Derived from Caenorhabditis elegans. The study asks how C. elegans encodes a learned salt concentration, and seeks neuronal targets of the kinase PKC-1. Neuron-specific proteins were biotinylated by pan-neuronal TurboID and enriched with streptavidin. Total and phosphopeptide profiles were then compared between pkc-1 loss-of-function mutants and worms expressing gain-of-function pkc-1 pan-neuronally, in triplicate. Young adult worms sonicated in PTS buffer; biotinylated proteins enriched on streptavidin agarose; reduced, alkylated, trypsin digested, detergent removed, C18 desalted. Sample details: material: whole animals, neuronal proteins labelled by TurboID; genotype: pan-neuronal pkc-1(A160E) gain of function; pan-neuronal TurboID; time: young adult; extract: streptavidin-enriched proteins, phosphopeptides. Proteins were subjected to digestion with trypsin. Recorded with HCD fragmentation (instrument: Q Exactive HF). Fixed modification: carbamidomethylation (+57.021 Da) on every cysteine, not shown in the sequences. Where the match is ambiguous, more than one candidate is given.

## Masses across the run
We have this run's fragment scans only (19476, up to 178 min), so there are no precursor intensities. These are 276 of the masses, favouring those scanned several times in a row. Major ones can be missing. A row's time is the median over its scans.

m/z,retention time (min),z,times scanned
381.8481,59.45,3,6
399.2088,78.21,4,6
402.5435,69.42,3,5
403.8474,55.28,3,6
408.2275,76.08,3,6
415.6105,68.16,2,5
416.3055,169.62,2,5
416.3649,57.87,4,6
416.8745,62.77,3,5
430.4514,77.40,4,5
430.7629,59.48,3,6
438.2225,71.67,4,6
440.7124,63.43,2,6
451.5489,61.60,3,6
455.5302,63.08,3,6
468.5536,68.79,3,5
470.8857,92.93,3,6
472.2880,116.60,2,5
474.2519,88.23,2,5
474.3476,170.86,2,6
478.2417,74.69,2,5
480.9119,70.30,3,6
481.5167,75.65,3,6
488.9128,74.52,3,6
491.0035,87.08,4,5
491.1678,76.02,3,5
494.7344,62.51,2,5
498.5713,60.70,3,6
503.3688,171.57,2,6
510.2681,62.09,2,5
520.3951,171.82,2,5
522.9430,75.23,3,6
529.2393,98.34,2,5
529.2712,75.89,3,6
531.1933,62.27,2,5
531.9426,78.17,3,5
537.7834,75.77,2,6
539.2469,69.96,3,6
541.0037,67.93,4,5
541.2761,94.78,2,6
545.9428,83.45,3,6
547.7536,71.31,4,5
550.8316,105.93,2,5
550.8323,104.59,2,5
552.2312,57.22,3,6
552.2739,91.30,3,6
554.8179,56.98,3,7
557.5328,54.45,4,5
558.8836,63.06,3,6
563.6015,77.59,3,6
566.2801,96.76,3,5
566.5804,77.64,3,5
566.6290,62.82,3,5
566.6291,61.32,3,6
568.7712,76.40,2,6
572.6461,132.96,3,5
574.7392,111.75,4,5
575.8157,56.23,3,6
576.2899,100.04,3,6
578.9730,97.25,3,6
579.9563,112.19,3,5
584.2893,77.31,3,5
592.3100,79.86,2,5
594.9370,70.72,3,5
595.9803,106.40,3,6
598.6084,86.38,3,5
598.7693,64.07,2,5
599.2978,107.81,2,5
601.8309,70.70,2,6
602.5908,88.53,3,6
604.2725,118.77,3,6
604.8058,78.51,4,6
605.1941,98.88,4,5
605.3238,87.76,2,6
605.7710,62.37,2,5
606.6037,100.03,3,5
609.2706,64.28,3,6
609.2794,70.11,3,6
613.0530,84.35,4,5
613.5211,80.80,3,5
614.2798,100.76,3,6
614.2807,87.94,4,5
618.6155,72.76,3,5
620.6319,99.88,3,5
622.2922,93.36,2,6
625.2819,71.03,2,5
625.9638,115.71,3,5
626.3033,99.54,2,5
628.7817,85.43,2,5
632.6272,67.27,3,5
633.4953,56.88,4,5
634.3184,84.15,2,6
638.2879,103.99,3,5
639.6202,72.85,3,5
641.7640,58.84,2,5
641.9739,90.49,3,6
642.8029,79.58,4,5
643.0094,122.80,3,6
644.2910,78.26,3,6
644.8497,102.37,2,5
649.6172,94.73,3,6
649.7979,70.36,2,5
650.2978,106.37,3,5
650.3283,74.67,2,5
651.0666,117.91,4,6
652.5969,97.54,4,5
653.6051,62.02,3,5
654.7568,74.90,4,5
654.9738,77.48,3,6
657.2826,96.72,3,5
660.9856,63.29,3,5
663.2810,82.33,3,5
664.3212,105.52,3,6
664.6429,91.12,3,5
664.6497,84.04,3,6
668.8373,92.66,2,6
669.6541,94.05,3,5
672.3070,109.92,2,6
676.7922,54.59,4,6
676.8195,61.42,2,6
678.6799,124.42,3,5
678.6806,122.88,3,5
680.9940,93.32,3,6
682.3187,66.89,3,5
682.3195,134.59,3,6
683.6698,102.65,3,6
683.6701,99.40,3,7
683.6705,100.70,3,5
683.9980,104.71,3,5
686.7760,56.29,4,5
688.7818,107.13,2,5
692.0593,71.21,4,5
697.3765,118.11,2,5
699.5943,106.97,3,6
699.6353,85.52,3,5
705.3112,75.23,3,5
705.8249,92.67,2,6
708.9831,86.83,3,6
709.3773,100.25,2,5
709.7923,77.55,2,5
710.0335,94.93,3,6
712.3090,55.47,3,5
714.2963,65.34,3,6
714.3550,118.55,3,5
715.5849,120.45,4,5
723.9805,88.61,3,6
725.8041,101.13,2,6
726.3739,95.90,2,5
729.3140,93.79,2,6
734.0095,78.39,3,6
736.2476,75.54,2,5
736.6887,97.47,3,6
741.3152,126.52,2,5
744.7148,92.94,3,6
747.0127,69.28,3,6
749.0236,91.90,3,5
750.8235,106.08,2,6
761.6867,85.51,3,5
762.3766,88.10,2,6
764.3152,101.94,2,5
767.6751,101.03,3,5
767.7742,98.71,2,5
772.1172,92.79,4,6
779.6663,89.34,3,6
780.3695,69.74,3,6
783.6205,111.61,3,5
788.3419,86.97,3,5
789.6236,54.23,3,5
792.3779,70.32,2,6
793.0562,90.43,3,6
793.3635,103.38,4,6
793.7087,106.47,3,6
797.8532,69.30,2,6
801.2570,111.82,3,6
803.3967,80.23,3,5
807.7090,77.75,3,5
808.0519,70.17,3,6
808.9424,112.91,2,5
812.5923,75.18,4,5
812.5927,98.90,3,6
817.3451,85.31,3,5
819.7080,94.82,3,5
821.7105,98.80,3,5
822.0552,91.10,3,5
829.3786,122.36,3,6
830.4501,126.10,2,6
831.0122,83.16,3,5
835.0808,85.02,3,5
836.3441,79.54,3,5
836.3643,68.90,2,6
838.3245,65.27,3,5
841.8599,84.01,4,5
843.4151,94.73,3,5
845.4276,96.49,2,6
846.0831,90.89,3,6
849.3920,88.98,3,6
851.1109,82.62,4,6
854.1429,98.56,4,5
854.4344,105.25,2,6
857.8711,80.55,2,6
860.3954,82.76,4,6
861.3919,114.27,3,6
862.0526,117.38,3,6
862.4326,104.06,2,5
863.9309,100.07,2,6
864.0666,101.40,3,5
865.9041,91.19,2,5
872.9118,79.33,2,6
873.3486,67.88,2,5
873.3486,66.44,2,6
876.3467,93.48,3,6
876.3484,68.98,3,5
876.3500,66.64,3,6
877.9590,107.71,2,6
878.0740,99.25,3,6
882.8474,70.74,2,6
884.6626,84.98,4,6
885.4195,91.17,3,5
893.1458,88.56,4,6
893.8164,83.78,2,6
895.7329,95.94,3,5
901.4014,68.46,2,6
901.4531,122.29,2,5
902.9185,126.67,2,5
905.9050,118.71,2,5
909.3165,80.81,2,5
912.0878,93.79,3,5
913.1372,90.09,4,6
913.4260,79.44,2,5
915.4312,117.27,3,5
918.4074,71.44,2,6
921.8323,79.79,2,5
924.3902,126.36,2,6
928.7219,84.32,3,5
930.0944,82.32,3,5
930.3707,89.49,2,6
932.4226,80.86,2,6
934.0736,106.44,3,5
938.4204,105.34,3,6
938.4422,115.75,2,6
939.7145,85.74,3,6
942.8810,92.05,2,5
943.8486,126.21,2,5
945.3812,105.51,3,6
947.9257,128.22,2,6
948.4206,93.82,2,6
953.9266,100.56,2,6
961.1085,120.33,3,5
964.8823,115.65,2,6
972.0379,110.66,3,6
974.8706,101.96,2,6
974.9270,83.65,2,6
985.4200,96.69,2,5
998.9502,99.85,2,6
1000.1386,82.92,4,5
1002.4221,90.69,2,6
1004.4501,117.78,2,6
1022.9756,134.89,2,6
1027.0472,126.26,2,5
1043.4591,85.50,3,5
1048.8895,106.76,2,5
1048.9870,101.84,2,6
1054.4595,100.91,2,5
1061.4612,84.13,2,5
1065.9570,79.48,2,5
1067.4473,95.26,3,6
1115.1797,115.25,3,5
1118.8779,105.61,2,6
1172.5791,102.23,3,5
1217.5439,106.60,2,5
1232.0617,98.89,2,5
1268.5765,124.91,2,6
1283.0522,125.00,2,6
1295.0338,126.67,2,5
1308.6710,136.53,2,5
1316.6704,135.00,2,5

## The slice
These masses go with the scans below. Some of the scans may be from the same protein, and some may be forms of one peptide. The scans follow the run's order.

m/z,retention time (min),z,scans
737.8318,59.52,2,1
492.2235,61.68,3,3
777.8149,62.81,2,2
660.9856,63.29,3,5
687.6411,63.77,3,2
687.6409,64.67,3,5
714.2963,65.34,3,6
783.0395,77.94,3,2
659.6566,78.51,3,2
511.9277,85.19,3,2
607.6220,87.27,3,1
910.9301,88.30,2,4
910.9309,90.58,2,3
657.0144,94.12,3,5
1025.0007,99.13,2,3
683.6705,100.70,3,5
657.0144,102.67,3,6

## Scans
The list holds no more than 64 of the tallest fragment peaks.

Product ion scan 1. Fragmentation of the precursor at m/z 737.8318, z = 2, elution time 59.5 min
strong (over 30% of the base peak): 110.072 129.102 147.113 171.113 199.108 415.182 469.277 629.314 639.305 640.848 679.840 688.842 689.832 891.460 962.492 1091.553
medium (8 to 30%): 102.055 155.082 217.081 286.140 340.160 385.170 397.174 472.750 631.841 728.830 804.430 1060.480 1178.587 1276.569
Matches:
* TPSEASYAS[Phospho]TRPK - 0.70
* TPSEASYAST[Phospho]RPK - 0.25
The site of the modification is ambiguous.
Protein: AIP3 domain-containing protein (C14F11.4, B3WFT8)
Peak assignments (top candidate):
ion	m/z
p-H3PO4 2+	688.84
y1-H2O	129.10
b2	199.11
a2	171.11
y10-H3PO4	1091.55
b4	415.18
y8-H3PO4	891.46
y1	147.11
y11-H3PO4	1178.59
int. PSEA	385.17
y7-H3PO4	804.43
y11	1276.57
int. SE	217.08
y9	1060.48
b3	286.14
p-H2O 2+	728.83
b4-H2O	397.17
imm(E)	102.06

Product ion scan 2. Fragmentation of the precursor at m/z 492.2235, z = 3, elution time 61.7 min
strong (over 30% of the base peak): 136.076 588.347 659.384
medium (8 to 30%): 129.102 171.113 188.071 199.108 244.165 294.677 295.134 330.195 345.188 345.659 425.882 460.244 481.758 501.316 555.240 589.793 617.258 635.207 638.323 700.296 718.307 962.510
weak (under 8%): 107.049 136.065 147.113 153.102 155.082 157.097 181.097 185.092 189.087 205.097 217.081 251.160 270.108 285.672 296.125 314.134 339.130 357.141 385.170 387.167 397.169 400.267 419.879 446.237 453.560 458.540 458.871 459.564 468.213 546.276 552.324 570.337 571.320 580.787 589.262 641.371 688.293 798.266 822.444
Matches:
* TPSEAS[Phospho]YASTRPK - 0.99
Protein: AIP3 domain-containing protein (C14F11.4, B3WFT8)
Peak assignments:
ion	m/z
y5	588.35
imm(Y)	136.08
y6	659.38
y4	501.32
y11-H3PO4 2+	589.79
a2	171.11
y5 2+	294.68
b2	199.11
b6-H2O	635.21
y9-H3PO4 2+	481.76
y1-H2O	129.10
b7-H3PO4	718.31
y6 2+	330.20
y12-H3PO4 2+	638.32
b6-H3PO4	555.24
int. STR	345.19
y2	244.17
y9-H3PO4	962.51
int. SE	217.08
y10-H3PO4 2+	546.28
int. PSEA	385.17
int. PSE-H2O	296.13
y5-H2O	570.34
y7	822.44
int. ST	189.09
y6-H2O	641.37
y5-NH3	571.32
int. PS	185.09
y3	400.27
y12 3+ 13C	458.87
b4-H2O	397.17
y8-H3PO4 2+	446.24
int. PS-CO	157.10
y12 3+	458.54
y1	147.11
p-H3PO4 3+	459.56
y5-H2O 2+	285.67
b2-H2O	181.10
int. PSE	314.13
b5-H2O	468.21
b7-H2O	798.27
y4 2+	251.16

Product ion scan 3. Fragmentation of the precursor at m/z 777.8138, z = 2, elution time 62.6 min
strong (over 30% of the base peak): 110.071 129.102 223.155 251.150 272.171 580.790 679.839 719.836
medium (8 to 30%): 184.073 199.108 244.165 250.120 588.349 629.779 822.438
Relative to scan 2, the neutral mass is about 79.96 Da heavier. Recurring here: scan 2's b2, y2, y5 and y7.
Matches:
* TPS[Phospho]EAS[Phospho]YASTRPK - 0.80
* none of these - 0.20
Protein: AIP3 domain-containing protein (C14F11.4, B3WFT8), if the peptide is right
Peak assignments:
ion	m/z
y1-H2O	129.10
y2	244.17
y5	588.35
y7	822.44
y11-H3PO4 2+	629.78
b2	199.11

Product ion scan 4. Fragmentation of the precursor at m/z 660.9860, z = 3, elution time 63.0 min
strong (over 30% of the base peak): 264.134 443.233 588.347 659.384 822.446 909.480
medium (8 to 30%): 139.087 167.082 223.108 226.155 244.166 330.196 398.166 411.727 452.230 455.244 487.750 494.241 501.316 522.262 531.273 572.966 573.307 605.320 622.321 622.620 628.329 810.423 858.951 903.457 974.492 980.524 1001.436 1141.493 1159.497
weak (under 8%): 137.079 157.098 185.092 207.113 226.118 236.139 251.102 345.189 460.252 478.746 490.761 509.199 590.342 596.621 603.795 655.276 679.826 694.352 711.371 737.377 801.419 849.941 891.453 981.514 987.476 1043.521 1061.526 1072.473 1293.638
Compared with scan 2, this peptide measures about 506.29 Da heavier. The peaks in common include scan 2's y2, y4, y5, y6, y6 2+ and y7.
Matches:
* S[Phospho]PPPKTPSEASYASTRPK - 0.95
Protein: AIP3 domain-containing protein (C14F11.4, B3WFT8)
Peak assignments:
ion	m/z
y6	659.38
b3-H3PO4	264.13
y5	588.35
y7	822.45
y8	909.48
y15 2+	810.42
y16 2+	858.95
b2-H3PO4	167.08
b10-H3PO4 2+	487.75
p-H3PO4 3+	628.33
int. SY-CO	223.11
y4	501.32
y7 2+	411.73
y2	244.17
y17 3+	605.32
b11-H2O	1141.49
b9-H3PO4 2+	452.23
y9	980.52
y2-H2O	226.16
b9	1001.44
y8 2+	455.24
b11	1159.50
b9-H3PO4	903.46
b10-H3PO4	974.49
y6 2+	330.20
y16 3+	572.97
y9 2+	490.76
y16-H2O 2+	849.94
y12	1293.64
y15-H2O 2+	801.42
b11-H3PO4	1061.53
int. SY	251.10
int. PS-CO	157.10
int. PS	185.09
int. STR	345.19
b10	1072.47

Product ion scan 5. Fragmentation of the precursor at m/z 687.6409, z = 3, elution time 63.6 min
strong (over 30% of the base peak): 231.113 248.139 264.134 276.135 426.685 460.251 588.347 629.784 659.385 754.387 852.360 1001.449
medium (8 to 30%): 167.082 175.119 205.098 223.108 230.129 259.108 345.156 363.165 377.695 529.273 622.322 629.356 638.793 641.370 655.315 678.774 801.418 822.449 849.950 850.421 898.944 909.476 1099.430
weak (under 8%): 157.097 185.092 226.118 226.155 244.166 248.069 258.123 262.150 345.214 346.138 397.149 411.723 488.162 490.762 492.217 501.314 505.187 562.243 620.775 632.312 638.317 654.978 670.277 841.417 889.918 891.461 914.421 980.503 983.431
Compared with scan 4, this peptide measures about 79.96 Da heavier. Recurring here: that scan's y4, y5, y6, y7, y7 2+, y8, y9 and y9 2+. Moved by the same mass, divided by the ion's charge: scan 4's y15 2+ to 850.42, y16 2+ to 898.94.
Matches:
* S[Phospho]PPPKTPS[Phospho]EASYASTRPK - 0.60
* S[Phospho]PPPKT[Phospho]PSEASYASTRPK - 0.35
The site of the modification is ambiguous.
Protein: AIP3 domain-containing protein (C14F11.4, B3WFT8)
Peak assignments (top candidate):
ion	m/z
b3-H3PO4	264.13
y11-H2O 2+	629.78
y6	659.39
y5	588.35
y8	909.48
y7	822.45
b2-H3PO4	167.08
y15 2+	850.42
y6-H2O	641.37
y11 2+	638.79
y16-H3PO4 2+	849.95
y16 2+	898.94
y15-H3PO4 2+	801.42
y2	244.17
y4	501.31
y15-H2O 2+	841.42
y8-H2O	891.46
y2-H2O	226.16
y12-H3PO4 2+	638.32
y7 2+	411.72
y9	980.50
b9-H3PO4 2+	492.22
b9-H3PO4	983.43
y16-H2O 2+	889.92
y9 2+	490.76
p-H3PO4 3+	654.98

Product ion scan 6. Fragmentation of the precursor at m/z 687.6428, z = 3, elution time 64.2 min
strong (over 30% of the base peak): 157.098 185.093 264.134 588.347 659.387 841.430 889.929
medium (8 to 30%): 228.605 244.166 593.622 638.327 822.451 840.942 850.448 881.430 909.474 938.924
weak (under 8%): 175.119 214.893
Relative to scan 4, the neutral mass is about 79.97 Da heavier. Shared peaks include scan 4's y2, y5, y6, y7 and y8.
Matches:
* SPPPKT[Phospho]PS[Phospho]EASYASTRPK - 0.75
* SPPPKT[Phospho]PSEAS[Phospho]YASTRPK - 0.15
The site of the modification is ambiguous.
Protein: AIP3 domain-containing protein (C14F11.4, B3WFT8)
Peak assignments (top candidate):
ion	m/z
a2	157.10
y16-H3PO4 2+	889.93
b2	185.09
y6	659.39
b3-H2O	264.13
y5	588.35
y12-H3PO4 2+	638.33
y2	244.17
y16 2+	938.92
y7	822.45
y8	909.47

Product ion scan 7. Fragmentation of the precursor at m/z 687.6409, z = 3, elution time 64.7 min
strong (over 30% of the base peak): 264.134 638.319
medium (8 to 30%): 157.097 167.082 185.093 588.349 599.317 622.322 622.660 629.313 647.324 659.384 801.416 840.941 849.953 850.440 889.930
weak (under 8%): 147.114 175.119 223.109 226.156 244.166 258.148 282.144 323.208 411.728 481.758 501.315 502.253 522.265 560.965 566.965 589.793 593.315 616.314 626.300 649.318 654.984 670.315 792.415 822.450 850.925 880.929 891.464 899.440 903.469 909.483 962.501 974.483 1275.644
Relative to scan 4, this peptide measures about 79.96 Da heavier. Recurring here: scan 4's y2, y4, y5, y6, y7 and y7 2+.
Matches:
* SPPPKT[Phospho]PSEAS[Phospho]YASTRPK - 0.55
* S[Phospho]PPPKTPSEAS[Phospho]YASTRPK - 0.30
* SPPPKT[Phospho]PS[Phospho]EASYASTRPK - 0.10
The site of the modification is ambiguous.
Protein: AIP3 domain-containing protein (C14F11.4, B3WFT8)
Peak assignments (top candidate):
ion	m/z
y12-H3PO4 2+	638.32
b3-H2O	264.13
y5	588.35
a2	157.10
y6	659.38
y16-H3PO4 2+	889.93
b2	185.09
b2-H2O	167.08
y7	822.45
y2-H2O	226.16
y11-H3PO4 2+	589.79
p-H3PO4 3+	654.98
y2	244.17
y12-H3PO4	1275.64
y9-H3PO4 2+	481.76
b3	282.14
int. PPK	323.21
y9-H3PO4	962.50
y8-H3PO4	891.46
b9-H3PO4	903.47
y7 2+	411.73
b10-H3PO4	974.48
y1	147.11
y4	501.32

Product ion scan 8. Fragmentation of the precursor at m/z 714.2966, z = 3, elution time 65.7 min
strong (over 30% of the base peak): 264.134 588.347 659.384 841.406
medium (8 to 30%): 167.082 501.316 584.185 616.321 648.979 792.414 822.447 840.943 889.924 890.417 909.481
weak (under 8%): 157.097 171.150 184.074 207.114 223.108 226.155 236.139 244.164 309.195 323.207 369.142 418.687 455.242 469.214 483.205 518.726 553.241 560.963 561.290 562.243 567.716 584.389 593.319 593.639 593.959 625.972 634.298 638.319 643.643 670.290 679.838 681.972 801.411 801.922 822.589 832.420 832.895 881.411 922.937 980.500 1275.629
Relative to scan 4, the neutral mass is about 159.93 Da heavier. Shared peaks include scan 4's y2, y4, y5, y6, y7, y8 and y8 2+.
Matches:
* S[Phospho]PPPKT[Phospho]PS[Phospho]EASYASTRPK - 0.95
Protein: AIP3 domain-containing protein (C14F11.4, B3WFT8)
Peak assignments:
ion	m/z
b3-H3PO4	264.13
y6	659.38
y15-H3PO4 2+	841.41
y5	588.35
y7	822.45
b2-H3PO4	167.08
y8	909.48
y16-H3PO4 2+	889.92
y4	501.32
y2	244.16
y2-H2O	226.16
y12-H3PO4 2+	638.32
y12-H3PO4	1275.63
y8 2+	455.24
int. PPK	323.21
b10-H3PO4 2+	567.72
b6-H3PO4	670.29

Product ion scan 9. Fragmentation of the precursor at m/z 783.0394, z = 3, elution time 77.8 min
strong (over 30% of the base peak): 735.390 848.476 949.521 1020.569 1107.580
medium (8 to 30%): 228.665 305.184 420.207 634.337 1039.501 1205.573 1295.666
Matches:
* S[Phospho]SSHKSASTVTSSATITTLDSAK - 0.25
* SSSHKS[Phospho]ASTVTSSATITTLDSAK - 0.15
* SSS[Phospho]HKSASTVTSSATITTLDSAK - 0.15
* SS[Phospho]SHKSASTVTSSATITTLDSAK - 0.15
* none of these - 0.30
The site of the modification is ambiguous.
Protein: AIP3 domain-containing protein (C14F11.4, B3WFT8), if the peptide is right
Peak assignments (top candidate):
ion	m/z
y7	735.39
y9	949.52
y8	848.48
y10	1020.57
y11	1107.58
y3	305.18
y13	1295.67
y6	634.34
y4	420.21

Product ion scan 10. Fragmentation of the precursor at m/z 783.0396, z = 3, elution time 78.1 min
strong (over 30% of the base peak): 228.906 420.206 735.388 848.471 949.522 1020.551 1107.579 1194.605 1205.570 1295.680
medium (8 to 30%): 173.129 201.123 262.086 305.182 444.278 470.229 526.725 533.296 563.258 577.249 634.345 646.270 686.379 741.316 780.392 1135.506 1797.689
Matches:
* SSSHKS[Phospho]ASTVTSSATITTLDSAK - 0.20
* SSSHKSAS[Phospho]TVTSSATITTLDSAK - 0.20
* SSS[Phospho]HKSASTVTSSATITTLDSAK - 0.20
* SS[Phospho]SHKSASTVTSSATITTLDSAK - 0.20
* none of these - 0.20
The site of the modification is ambiguous.
Protein: AIP3 domain-containing protein (C14F11.4, B3WFT8), if the peptide is right
Peak assignments (top candidate):
ion	m/z
y7	735.39
y9	949.52
y8	848.47
y11	1107.58
y10	1020.55
y13	1295.68
y4	420.21
y12	1194.61
y5	533.30
b15-H2O 2+	741.32
y6	634.35
y3	305.18
b10 2+	526.73
y2-NH3	201.12
b11 2+	577.25

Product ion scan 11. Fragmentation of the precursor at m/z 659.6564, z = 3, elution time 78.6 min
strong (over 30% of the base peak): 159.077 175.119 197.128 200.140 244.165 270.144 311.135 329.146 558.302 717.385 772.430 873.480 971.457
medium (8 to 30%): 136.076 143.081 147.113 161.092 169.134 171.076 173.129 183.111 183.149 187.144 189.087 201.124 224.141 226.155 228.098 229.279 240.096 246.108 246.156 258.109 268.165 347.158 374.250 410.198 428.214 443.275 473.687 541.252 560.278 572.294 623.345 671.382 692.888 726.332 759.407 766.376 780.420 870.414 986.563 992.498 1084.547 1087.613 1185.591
Matches:
* SASTVTSSATITTLDS[Phospho]AKR - 0.99
Protein: AIP3 domain-containing protein (C14F11.4, B3WFT8)
Peak assignments:
ion	m/z
y8-H3PO4	873.48
b2	159.08
b4-H2O	329.15
y1	175.12
y8	971.46
y14-H3PO4 2+	717.39
y7-H3PO4	772.43
int. AK	200.14
y5-H3PO4	558.30
int. ST-H2O	171.08
y9-H3PO4	986.56
int. ST	189.09
int. TV	201.12
y10-H3PO4	1087.61
b3-H2O	228.10
b3	246.11
y14 2+	766.38
y6-H3PO4	671.38
y10	1185.59
y7	870.41
y9	1084.55
b4	347.16
int. ST-CO	161.09
int. TV-CO	173.13
y4	541.25
b5-H2O	428.21
y4-H3PO4	443.28
y12-H3PO4 2+	623.35
y3	374.25

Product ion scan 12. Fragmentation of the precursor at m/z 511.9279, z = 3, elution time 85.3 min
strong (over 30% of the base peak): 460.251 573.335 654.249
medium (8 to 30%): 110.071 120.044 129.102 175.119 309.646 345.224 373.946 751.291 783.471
Matches:
* KTS[Phospho]QEPPIIDVAR - 0.55
* KT[Phospho]SQEPPIIDVAR - 0.45
The site of the modification is ambiguous.
Protein: AIP3 domain-containing protein (C14F11.4, B3WFT8)
Peak assignments (top candidate):
ion	m/z
y5	573.34
y4	460.25
b5	654.25
y3	345.22
y7	783.47
y1	175.12

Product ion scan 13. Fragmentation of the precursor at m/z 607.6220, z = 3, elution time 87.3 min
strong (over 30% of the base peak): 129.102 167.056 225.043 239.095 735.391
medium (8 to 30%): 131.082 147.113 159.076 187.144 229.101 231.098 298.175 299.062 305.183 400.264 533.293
Matches:
* SAS[Phospho]TVTSSATITTLDSAK - 0.20
* SASTVTSS[Phospho]ATITTLDSAK - 0.15
* SASTVTS[Phospho]SATITTLDSAK - 0.15
* SASTVT[Phospho]SSATITTLDSAK - 0.10
* none of these - 0.40
The site of the modification is ambiguous.
Protein: AIP3 domain-containing protein (C14F11.4, B3WFT8), if the peptide is right
Peak assignments (top candidate):
ion	m/z
y1-H2O	129.10
y7	735.39
y1	147.11
y3	305.18
b2	159.08
y5	533.29
a2	131.08

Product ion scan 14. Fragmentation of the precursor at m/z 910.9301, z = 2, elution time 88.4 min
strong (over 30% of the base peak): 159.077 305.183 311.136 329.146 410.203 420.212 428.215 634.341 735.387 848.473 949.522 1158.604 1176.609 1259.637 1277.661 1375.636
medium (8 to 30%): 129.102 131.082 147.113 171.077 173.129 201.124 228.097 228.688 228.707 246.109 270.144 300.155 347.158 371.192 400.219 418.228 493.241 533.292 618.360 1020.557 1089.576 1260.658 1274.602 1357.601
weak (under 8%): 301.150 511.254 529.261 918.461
Against scan 11, the neutral mass is about 156.10 Da lighter. Shared peaks include scan 11's b2, b3 and b4.
Matches:
* SASTVTSS[Phospho]ATITTLDSAK - 0.85
* SASTVTS[Phospho]SATITTLDSAK - 0.10
The site of the modification is ambiguous.
Protein: AIP3 domain-containing protein (C14F11.4, B3WFT8)
Peak assignments (top candidate):
ion	m/z
b4-H2O	329.15
y7	735.39
y12-H3PO4	1176.61
y13-H3PO4	1277.66
b2	159.08
y4	420.21
y9	949.52
y6	634.34
y13	1375.64
b5-H2O	428.22
y8	848.47
y3	305.18
y10	1020.56
a2	131.08
y5	533.29
y2-NH3	201.12
y11-H3PO4	1089.58
b4	347.16
b3-H2O	228.10
y1-H2O	129.10
y1	147.11
b3	246.11
b6-H2O	529.26

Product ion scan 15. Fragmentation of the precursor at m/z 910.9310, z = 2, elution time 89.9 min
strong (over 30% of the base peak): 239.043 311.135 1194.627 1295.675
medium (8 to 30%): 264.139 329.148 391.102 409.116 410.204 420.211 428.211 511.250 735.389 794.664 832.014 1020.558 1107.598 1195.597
Same precursor as scan 14. A modification may sit on another residue here, which would move the fragments between the two sites. Shared peaks include scan 14's y4, y7 and y10.
Matches:
* S[Phospho]ASTVTSSATITTLDSAK - 0.55
* SAS[Phospho]TVTSSATITTLDSAK - 0.25
* SAST[Phospho]VTSSATITTLDSAK - 0.10
The site of the modification is ambiguous.
Protein: AIP3 domain-containing protein (C14F11.4, B3WFT8)
Peak assignments (top candidate):
ion	m/z
y13	1295.68
y12	1194.63
b2	239.04
y10	1020.56
y11	1107.60
y4	420.21
b5-H3PO4	428.21
y7	735.39
b4-H3PO4	329.15
b4-H2O	409.12

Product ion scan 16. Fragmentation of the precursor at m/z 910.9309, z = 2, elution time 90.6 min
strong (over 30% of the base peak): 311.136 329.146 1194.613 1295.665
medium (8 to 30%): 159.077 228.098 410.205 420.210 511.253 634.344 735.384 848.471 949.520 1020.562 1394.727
The same precursor as scan 14, but 2 min later. A modification may sit on another residue here, which would move the fragments between the two sites. Shared peaks include that scan's b2, y4, y6, y7, y8, y9 and y10.
Matches:
* SAS[Phospho]TVTSSATITTLDSAK - 0.90
Protein: AIP3 domain-containing protein (C14F11.4, B3WFT8)
Peak assignments:
ion	m/z
y13	1295.67
b4-H3PO4	329.15
y12	1194.61
y9	949.52
y7	735.38
b2	159.08
y8	848.47
y10	1020.56
y6	634.34
y4	420.21
y14	1394.73
b3-H3PO4	228.10

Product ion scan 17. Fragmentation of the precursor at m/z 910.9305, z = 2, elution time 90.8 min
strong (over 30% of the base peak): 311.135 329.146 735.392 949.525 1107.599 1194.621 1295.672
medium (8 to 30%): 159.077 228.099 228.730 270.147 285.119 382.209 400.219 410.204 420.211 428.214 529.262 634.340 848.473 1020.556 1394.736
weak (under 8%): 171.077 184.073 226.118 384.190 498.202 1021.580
The same precursor as scan 16 and at about the same time. Shared peaks include that scan's y6, y7, y8, y9, y10, y12, y13 and y14.
Matches:
* SAS[Phospho]TVTSSATITTLDSAK - 0.85
* SAST[Phospho]VTSSATITTLDSAK - 0.05
* S[Phospho]ASTVTSSATITTLDSAK - 0.05
The site of the modification is ambiguous.
Protein: AIP3 domain-containing protein (C14F11.4, B3WFT8)
Peak assignments (top candidate):
ion	m/z
y13	1295.67
y12	1194.62
b4-H3PO4	329.15
y7	735.39
y11	1107.60
y9	949.53
b5-H3PO4	428.21
b2	159.08
y10	1020.56
b3-H3PO4	228.10
y14	1394.74
b6-H3PO4	529.26
y4	420.21
y8	848.47
y6	634.34

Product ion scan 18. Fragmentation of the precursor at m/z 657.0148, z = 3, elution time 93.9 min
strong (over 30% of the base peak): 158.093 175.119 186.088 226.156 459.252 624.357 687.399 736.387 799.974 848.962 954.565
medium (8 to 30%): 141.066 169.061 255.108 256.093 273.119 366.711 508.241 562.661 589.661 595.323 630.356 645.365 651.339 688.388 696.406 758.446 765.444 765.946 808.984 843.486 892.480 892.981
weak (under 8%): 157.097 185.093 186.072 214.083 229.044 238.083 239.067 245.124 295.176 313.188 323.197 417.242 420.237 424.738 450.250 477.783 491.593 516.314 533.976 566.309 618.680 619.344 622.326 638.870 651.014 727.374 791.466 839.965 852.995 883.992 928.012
Matches:
* NASPKPPRS[Phospho]PVLEVLER - 0.99
Protein: AIP3 domain-containing protein (C14F11.4, B3WFT8)
Peak assignments:
ion	m/z
b2	186.09
y12 2+	736.39
y8	954.57
y12-H3PO4 2+	687.40
y14-H3PO4 2+	799.97
y14 2+	848.96
a2	158.09
int. PK	226.16
b9-H3PO4 2+	459.25
y1	175.12
p-H3PO4 3+	624.36
y15-H3PO4 2+	843.49
b3	273.12
b6	595.32
y5	645.37
y15 2+ 13C	892.98
b2-NH3	169.06
y6	758.45
p-NH3 3+	651.34
b9 2+	508.24
y15 2+	892.48
b3-NH3	256.09
b3-H2O	255.11
y4	516.31
int. SPK-H2O	295.18
y14-H2O 2+	839.97
b13 2+	727.37
y14 3+	566.31
y11-H3PO4 2+	638.87
p-H2O 3+	651.01
y8 2+	477.78
y3	417.24
int. SP	185.09
b8 2+	424.74
int. SPK	313.19
y16 2+	928.01
int. SP-CO	157.10
a3	245.12

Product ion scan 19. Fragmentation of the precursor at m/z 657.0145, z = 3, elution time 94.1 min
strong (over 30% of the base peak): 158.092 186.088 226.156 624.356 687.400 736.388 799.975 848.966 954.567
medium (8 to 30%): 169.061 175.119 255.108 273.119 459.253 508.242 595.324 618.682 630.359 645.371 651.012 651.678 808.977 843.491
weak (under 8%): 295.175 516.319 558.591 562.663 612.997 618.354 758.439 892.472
The same precursor as scan 18 and at about the same time. Shared peaks include scan 18's b9 2+, y1, y4, y6, y8, y12 2+, y14 2+ and y15 2+.
Matches:
* NASPKPPRS[Phospho]PVLEVLER - 0.99
Protein: AIP3 domain-containing protein (C14F11.4, B3WFT8)
Peak assignments:
ion	m/z
b2	186.09
y12 2+	736.39
y14-H3PO4 2+	799.98
y8	954.57
y12-H3PO4 2+	687.40
y14 2+	848.97
int. PK	226.16
p-H3PO4 3+	624.36
a2	158.09
b3	273.12
b9-H3PO4 2+	459.25
p-H2O 3+	651.01
b2-NH3	169.06
y15-H3PO4 2+	843.49
b6	595.32
y1	175.12
b9 2+	508.24
b3-H2O	255.11
y4	516.32
y15 2+	892.47
y6	758.44

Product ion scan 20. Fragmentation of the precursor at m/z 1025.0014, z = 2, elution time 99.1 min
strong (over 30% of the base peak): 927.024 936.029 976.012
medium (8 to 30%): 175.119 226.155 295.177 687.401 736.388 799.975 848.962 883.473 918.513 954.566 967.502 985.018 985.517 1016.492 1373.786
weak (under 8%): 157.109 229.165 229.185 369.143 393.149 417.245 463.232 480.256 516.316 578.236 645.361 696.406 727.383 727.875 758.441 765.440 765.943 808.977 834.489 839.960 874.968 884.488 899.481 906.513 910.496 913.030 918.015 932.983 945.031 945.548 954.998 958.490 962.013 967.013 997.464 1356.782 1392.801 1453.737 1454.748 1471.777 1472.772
Relative to scan 18, this peptide measures about 79.97 Da heavier. The peaks in common include scan 18's y1, y3, y4, y5, y6, y8, y12 2+ and y14 2+.
Matches:
* NAS[Phospho]PKPPRS[Phospho]PVLEVLER - 0.99
Protein: AIP3 domain-containing protein (C14F11.4, B3WFT8)
Peak assignments:
ion	m/z
p-H3PO4 2+	976.01
y14 2+	848.96
int. PK	226.16
y14-H3PO4 2+	799.98
y8	954.57
y12 2+	736.39
y1	175.12
y15-H3PO4 2+	883.47
y12-H3PO4	1373.79
p-NH3 2+	1016.49
y12-H3PO4 2+	687.40
y12 13C	1472.77
y12	1471.78
y4	516.32
b5-H3PO4	480.26
y14-H2O 2+	839.96
y12-NH3	1454.75
b9-H3PO4	997.46
b5	578.24
y12-NH3 2+	727.88
y6	758.44
y3	417.25
y5	645.36
y12-H2O 2+	727.38
y1-H2O	157.11

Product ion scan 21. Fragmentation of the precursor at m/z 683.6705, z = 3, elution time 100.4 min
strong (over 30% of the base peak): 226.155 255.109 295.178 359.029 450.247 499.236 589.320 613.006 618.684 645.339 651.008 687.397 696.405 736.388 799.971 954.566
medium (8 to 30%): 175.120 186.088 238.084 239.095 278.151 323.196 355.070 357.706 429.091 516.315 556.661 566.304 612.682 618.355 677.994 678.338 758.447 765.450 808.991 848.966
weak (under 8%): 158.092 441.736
Same neutral mass as scan 20, in a different charge state. The peaks in common include that scan's y1, y4, y6, y8, y12 2+ and y14 2+.
Matches:
* NAS[Phospho]PKPPRS[Phospho]PVLEVLER - 0.90
Protein: AIP3 domain-containing protein (C14F11.4, B3WFT8)
Peak assignments:
ion	m/z
y8	954.57
y12 2+	736.39
p-H3PO4 3+	651.01
y12-H3PO4 2+	687.40
b3-H3PO4	255.11
b9-H3PO4 2+	499.24
int. PK	226.16
y14-H3PO4 2+	799.97
y14 2+	848.97
y1	175.12
y6	758.45
p-NH3 3+	677.99
y4	516.32
b2	186.09
a2	158.09

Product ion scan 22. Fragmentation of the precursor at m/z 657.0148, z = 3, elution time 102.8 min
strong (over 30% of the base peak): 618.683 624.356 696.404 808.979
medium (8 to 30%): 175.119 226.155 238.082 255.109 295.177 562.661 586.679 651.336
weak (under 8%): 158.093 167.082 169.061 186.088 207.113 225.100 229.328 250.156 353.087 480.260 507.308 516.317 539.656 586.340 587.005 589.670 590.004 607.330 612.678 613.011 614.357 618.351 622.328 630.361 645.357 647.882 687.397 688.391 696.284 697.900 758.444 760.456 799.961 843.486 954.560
The same precursor as scan 18, but 9 min later. A modification may sit on another residue here, which would move the fragments between the two sites. Recurring here: that scan's b2, y1, y4, y5, y6 and y8.
Matches:
* NAS[Phospho]PKPPRSPVLEVLER - 0.99
Protein: AIP3 domain-containing protein (C14F11.4, B3WFT8)
Peak assignments:
ion	m/z
y12 2+	696.40
p-H3PO4 3+	624.36
y14 2+	808.98
b3-H3PO4	255.11
p-NH3 3+	651.34
y1	175.12
int. PK	226.16
y11 2+	647.88
y14 3+	539.66
y15-H3PO4 2+	843.49
a2	158.09
y6	758.44
y4	516.32
y13 2+	760.46
y8	954.56
b2-NH3	169.06
b2	186.09
b3	353.09
y5	645.36
y12-H2O 2+	687.40
b5-H3PO4	480.26

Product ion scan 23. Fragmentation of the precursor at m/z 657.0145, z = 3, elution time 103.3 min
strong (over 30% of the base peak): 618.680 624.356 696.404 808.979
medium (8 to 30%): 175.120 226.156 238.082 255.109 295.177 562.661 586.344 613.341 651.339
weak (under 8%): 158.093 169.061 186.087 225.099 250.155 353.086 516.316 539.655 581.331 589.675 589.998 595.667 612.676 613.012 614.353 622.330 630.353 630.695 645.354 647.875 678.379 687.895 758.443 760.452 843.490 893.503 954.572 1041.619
Same precursor as scan 19, but 9 min later. A modification may sit on another residue here, which would move the fragments between the two sites. Shared peaks include scan 19's b2, y1, y4, y6 and y8.
Matches:
* NAS[Phospho]PKPPRSPVLEVLER - 0.99
Protein: AIP3 domain-containing protein (C14F11.4, B3WFT8)
Peak assignments:
ion	m/z
y12 2+	696.40
p-H3PO4 3+	624.36
y14 2+	808.98
b3-H3PO4	255.11
p-NH3 3+	651.34
y1	175.12
int. PK	226.16
y12-NH3 2+	687.90
y4	516.32
y14 3+	539.66
y15-H3PO4 2+	843.49
y6	758.44
b2	186.09
y5	645.35
y13 2+	760.45
a2	158.09
y11 2+	647.88
y8	954.57
b2-NH3	169.06
b3	353.09
b13-H3PO4 2+	678.38

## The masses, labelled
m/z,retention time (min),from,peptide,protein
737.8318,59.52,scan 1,TPSEASYAS[Phospho]TRPK (site uncertain),C14F11.4
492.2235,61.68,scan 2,TPSEAS[Phospho]YASTRPK,C14F11.4
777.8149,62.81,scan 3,TPS[Phospho]EAS[Phospho]YASTRPK (uncertain),"C14F11.4, if the peptide is right"
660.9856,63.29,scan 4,S[Phospho]PPPKTPSEASYASTRPK,C14F11.4
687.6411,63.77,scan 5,S[Phospho]PPPKTPS[Phospho]EASYASTRPK (site uncertain),C14F11.4
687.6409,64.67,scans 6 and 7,SPPPKT[Phospho]PS[Phospho]EASYASTRPK (site uncertain),C14F11.4
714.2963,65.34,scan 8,S[Phospho]PPPKT[Phospho]PS[Phospho]EASYASTRPK,C14F11.4
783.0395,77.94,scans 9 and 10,S[Phospho]SSHKSASTVTSSATITTLDSAK (only a guess),"C14F11.4, if the peptide is right"
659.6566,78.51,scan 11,SASTVTSSATITTLDS[Phospho]AKR,C14F11.4
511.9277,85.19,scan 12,KTS[Phospho]QEPPIIDVAR (site uncertain),C14F11.4
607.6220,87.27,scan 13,SAS[Phospho]TVTSSATITTLDSAK (only a guess),"C14F11.4, if the peptide is right"
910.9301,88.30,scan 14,SASTVTSS[Phospho]ATITTLDSAK (site uncertain),C14F11.4
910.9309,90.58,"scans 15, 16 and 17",SAS[Phospho]TVTSSATITTLDSAK,C14F11.4
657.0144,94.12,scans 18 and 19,NASPKPPRS[Phospho]PVLEVLER,C14F11.4
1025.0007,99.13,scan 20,NAS[Phospho]PKPPRS[Phospho]PVLEVLER,C14F11.4
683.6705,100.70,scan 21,NAS[Phospho]PKPPRS[Phospho]PVLEVLER,C14F11.4
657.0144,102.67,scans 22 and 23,NAS[Phospho]PKPPRSPVLEVLER,C14F11.4

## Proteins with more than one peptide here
- Scans 1, 2, 4, 5, 6, 7, 8, 11, 12, 14, 15, 16, 17, 18, 19, 20, 21, 22 and 23: 6 peptides of AIP3 domain-containing protein (C14F11.4, B3WFT8). These scans cover residues 86-98, 266-283, 292-310 and 316-332 of its 384 residues. Scans 3, 9, 10 and 13 may belong here too.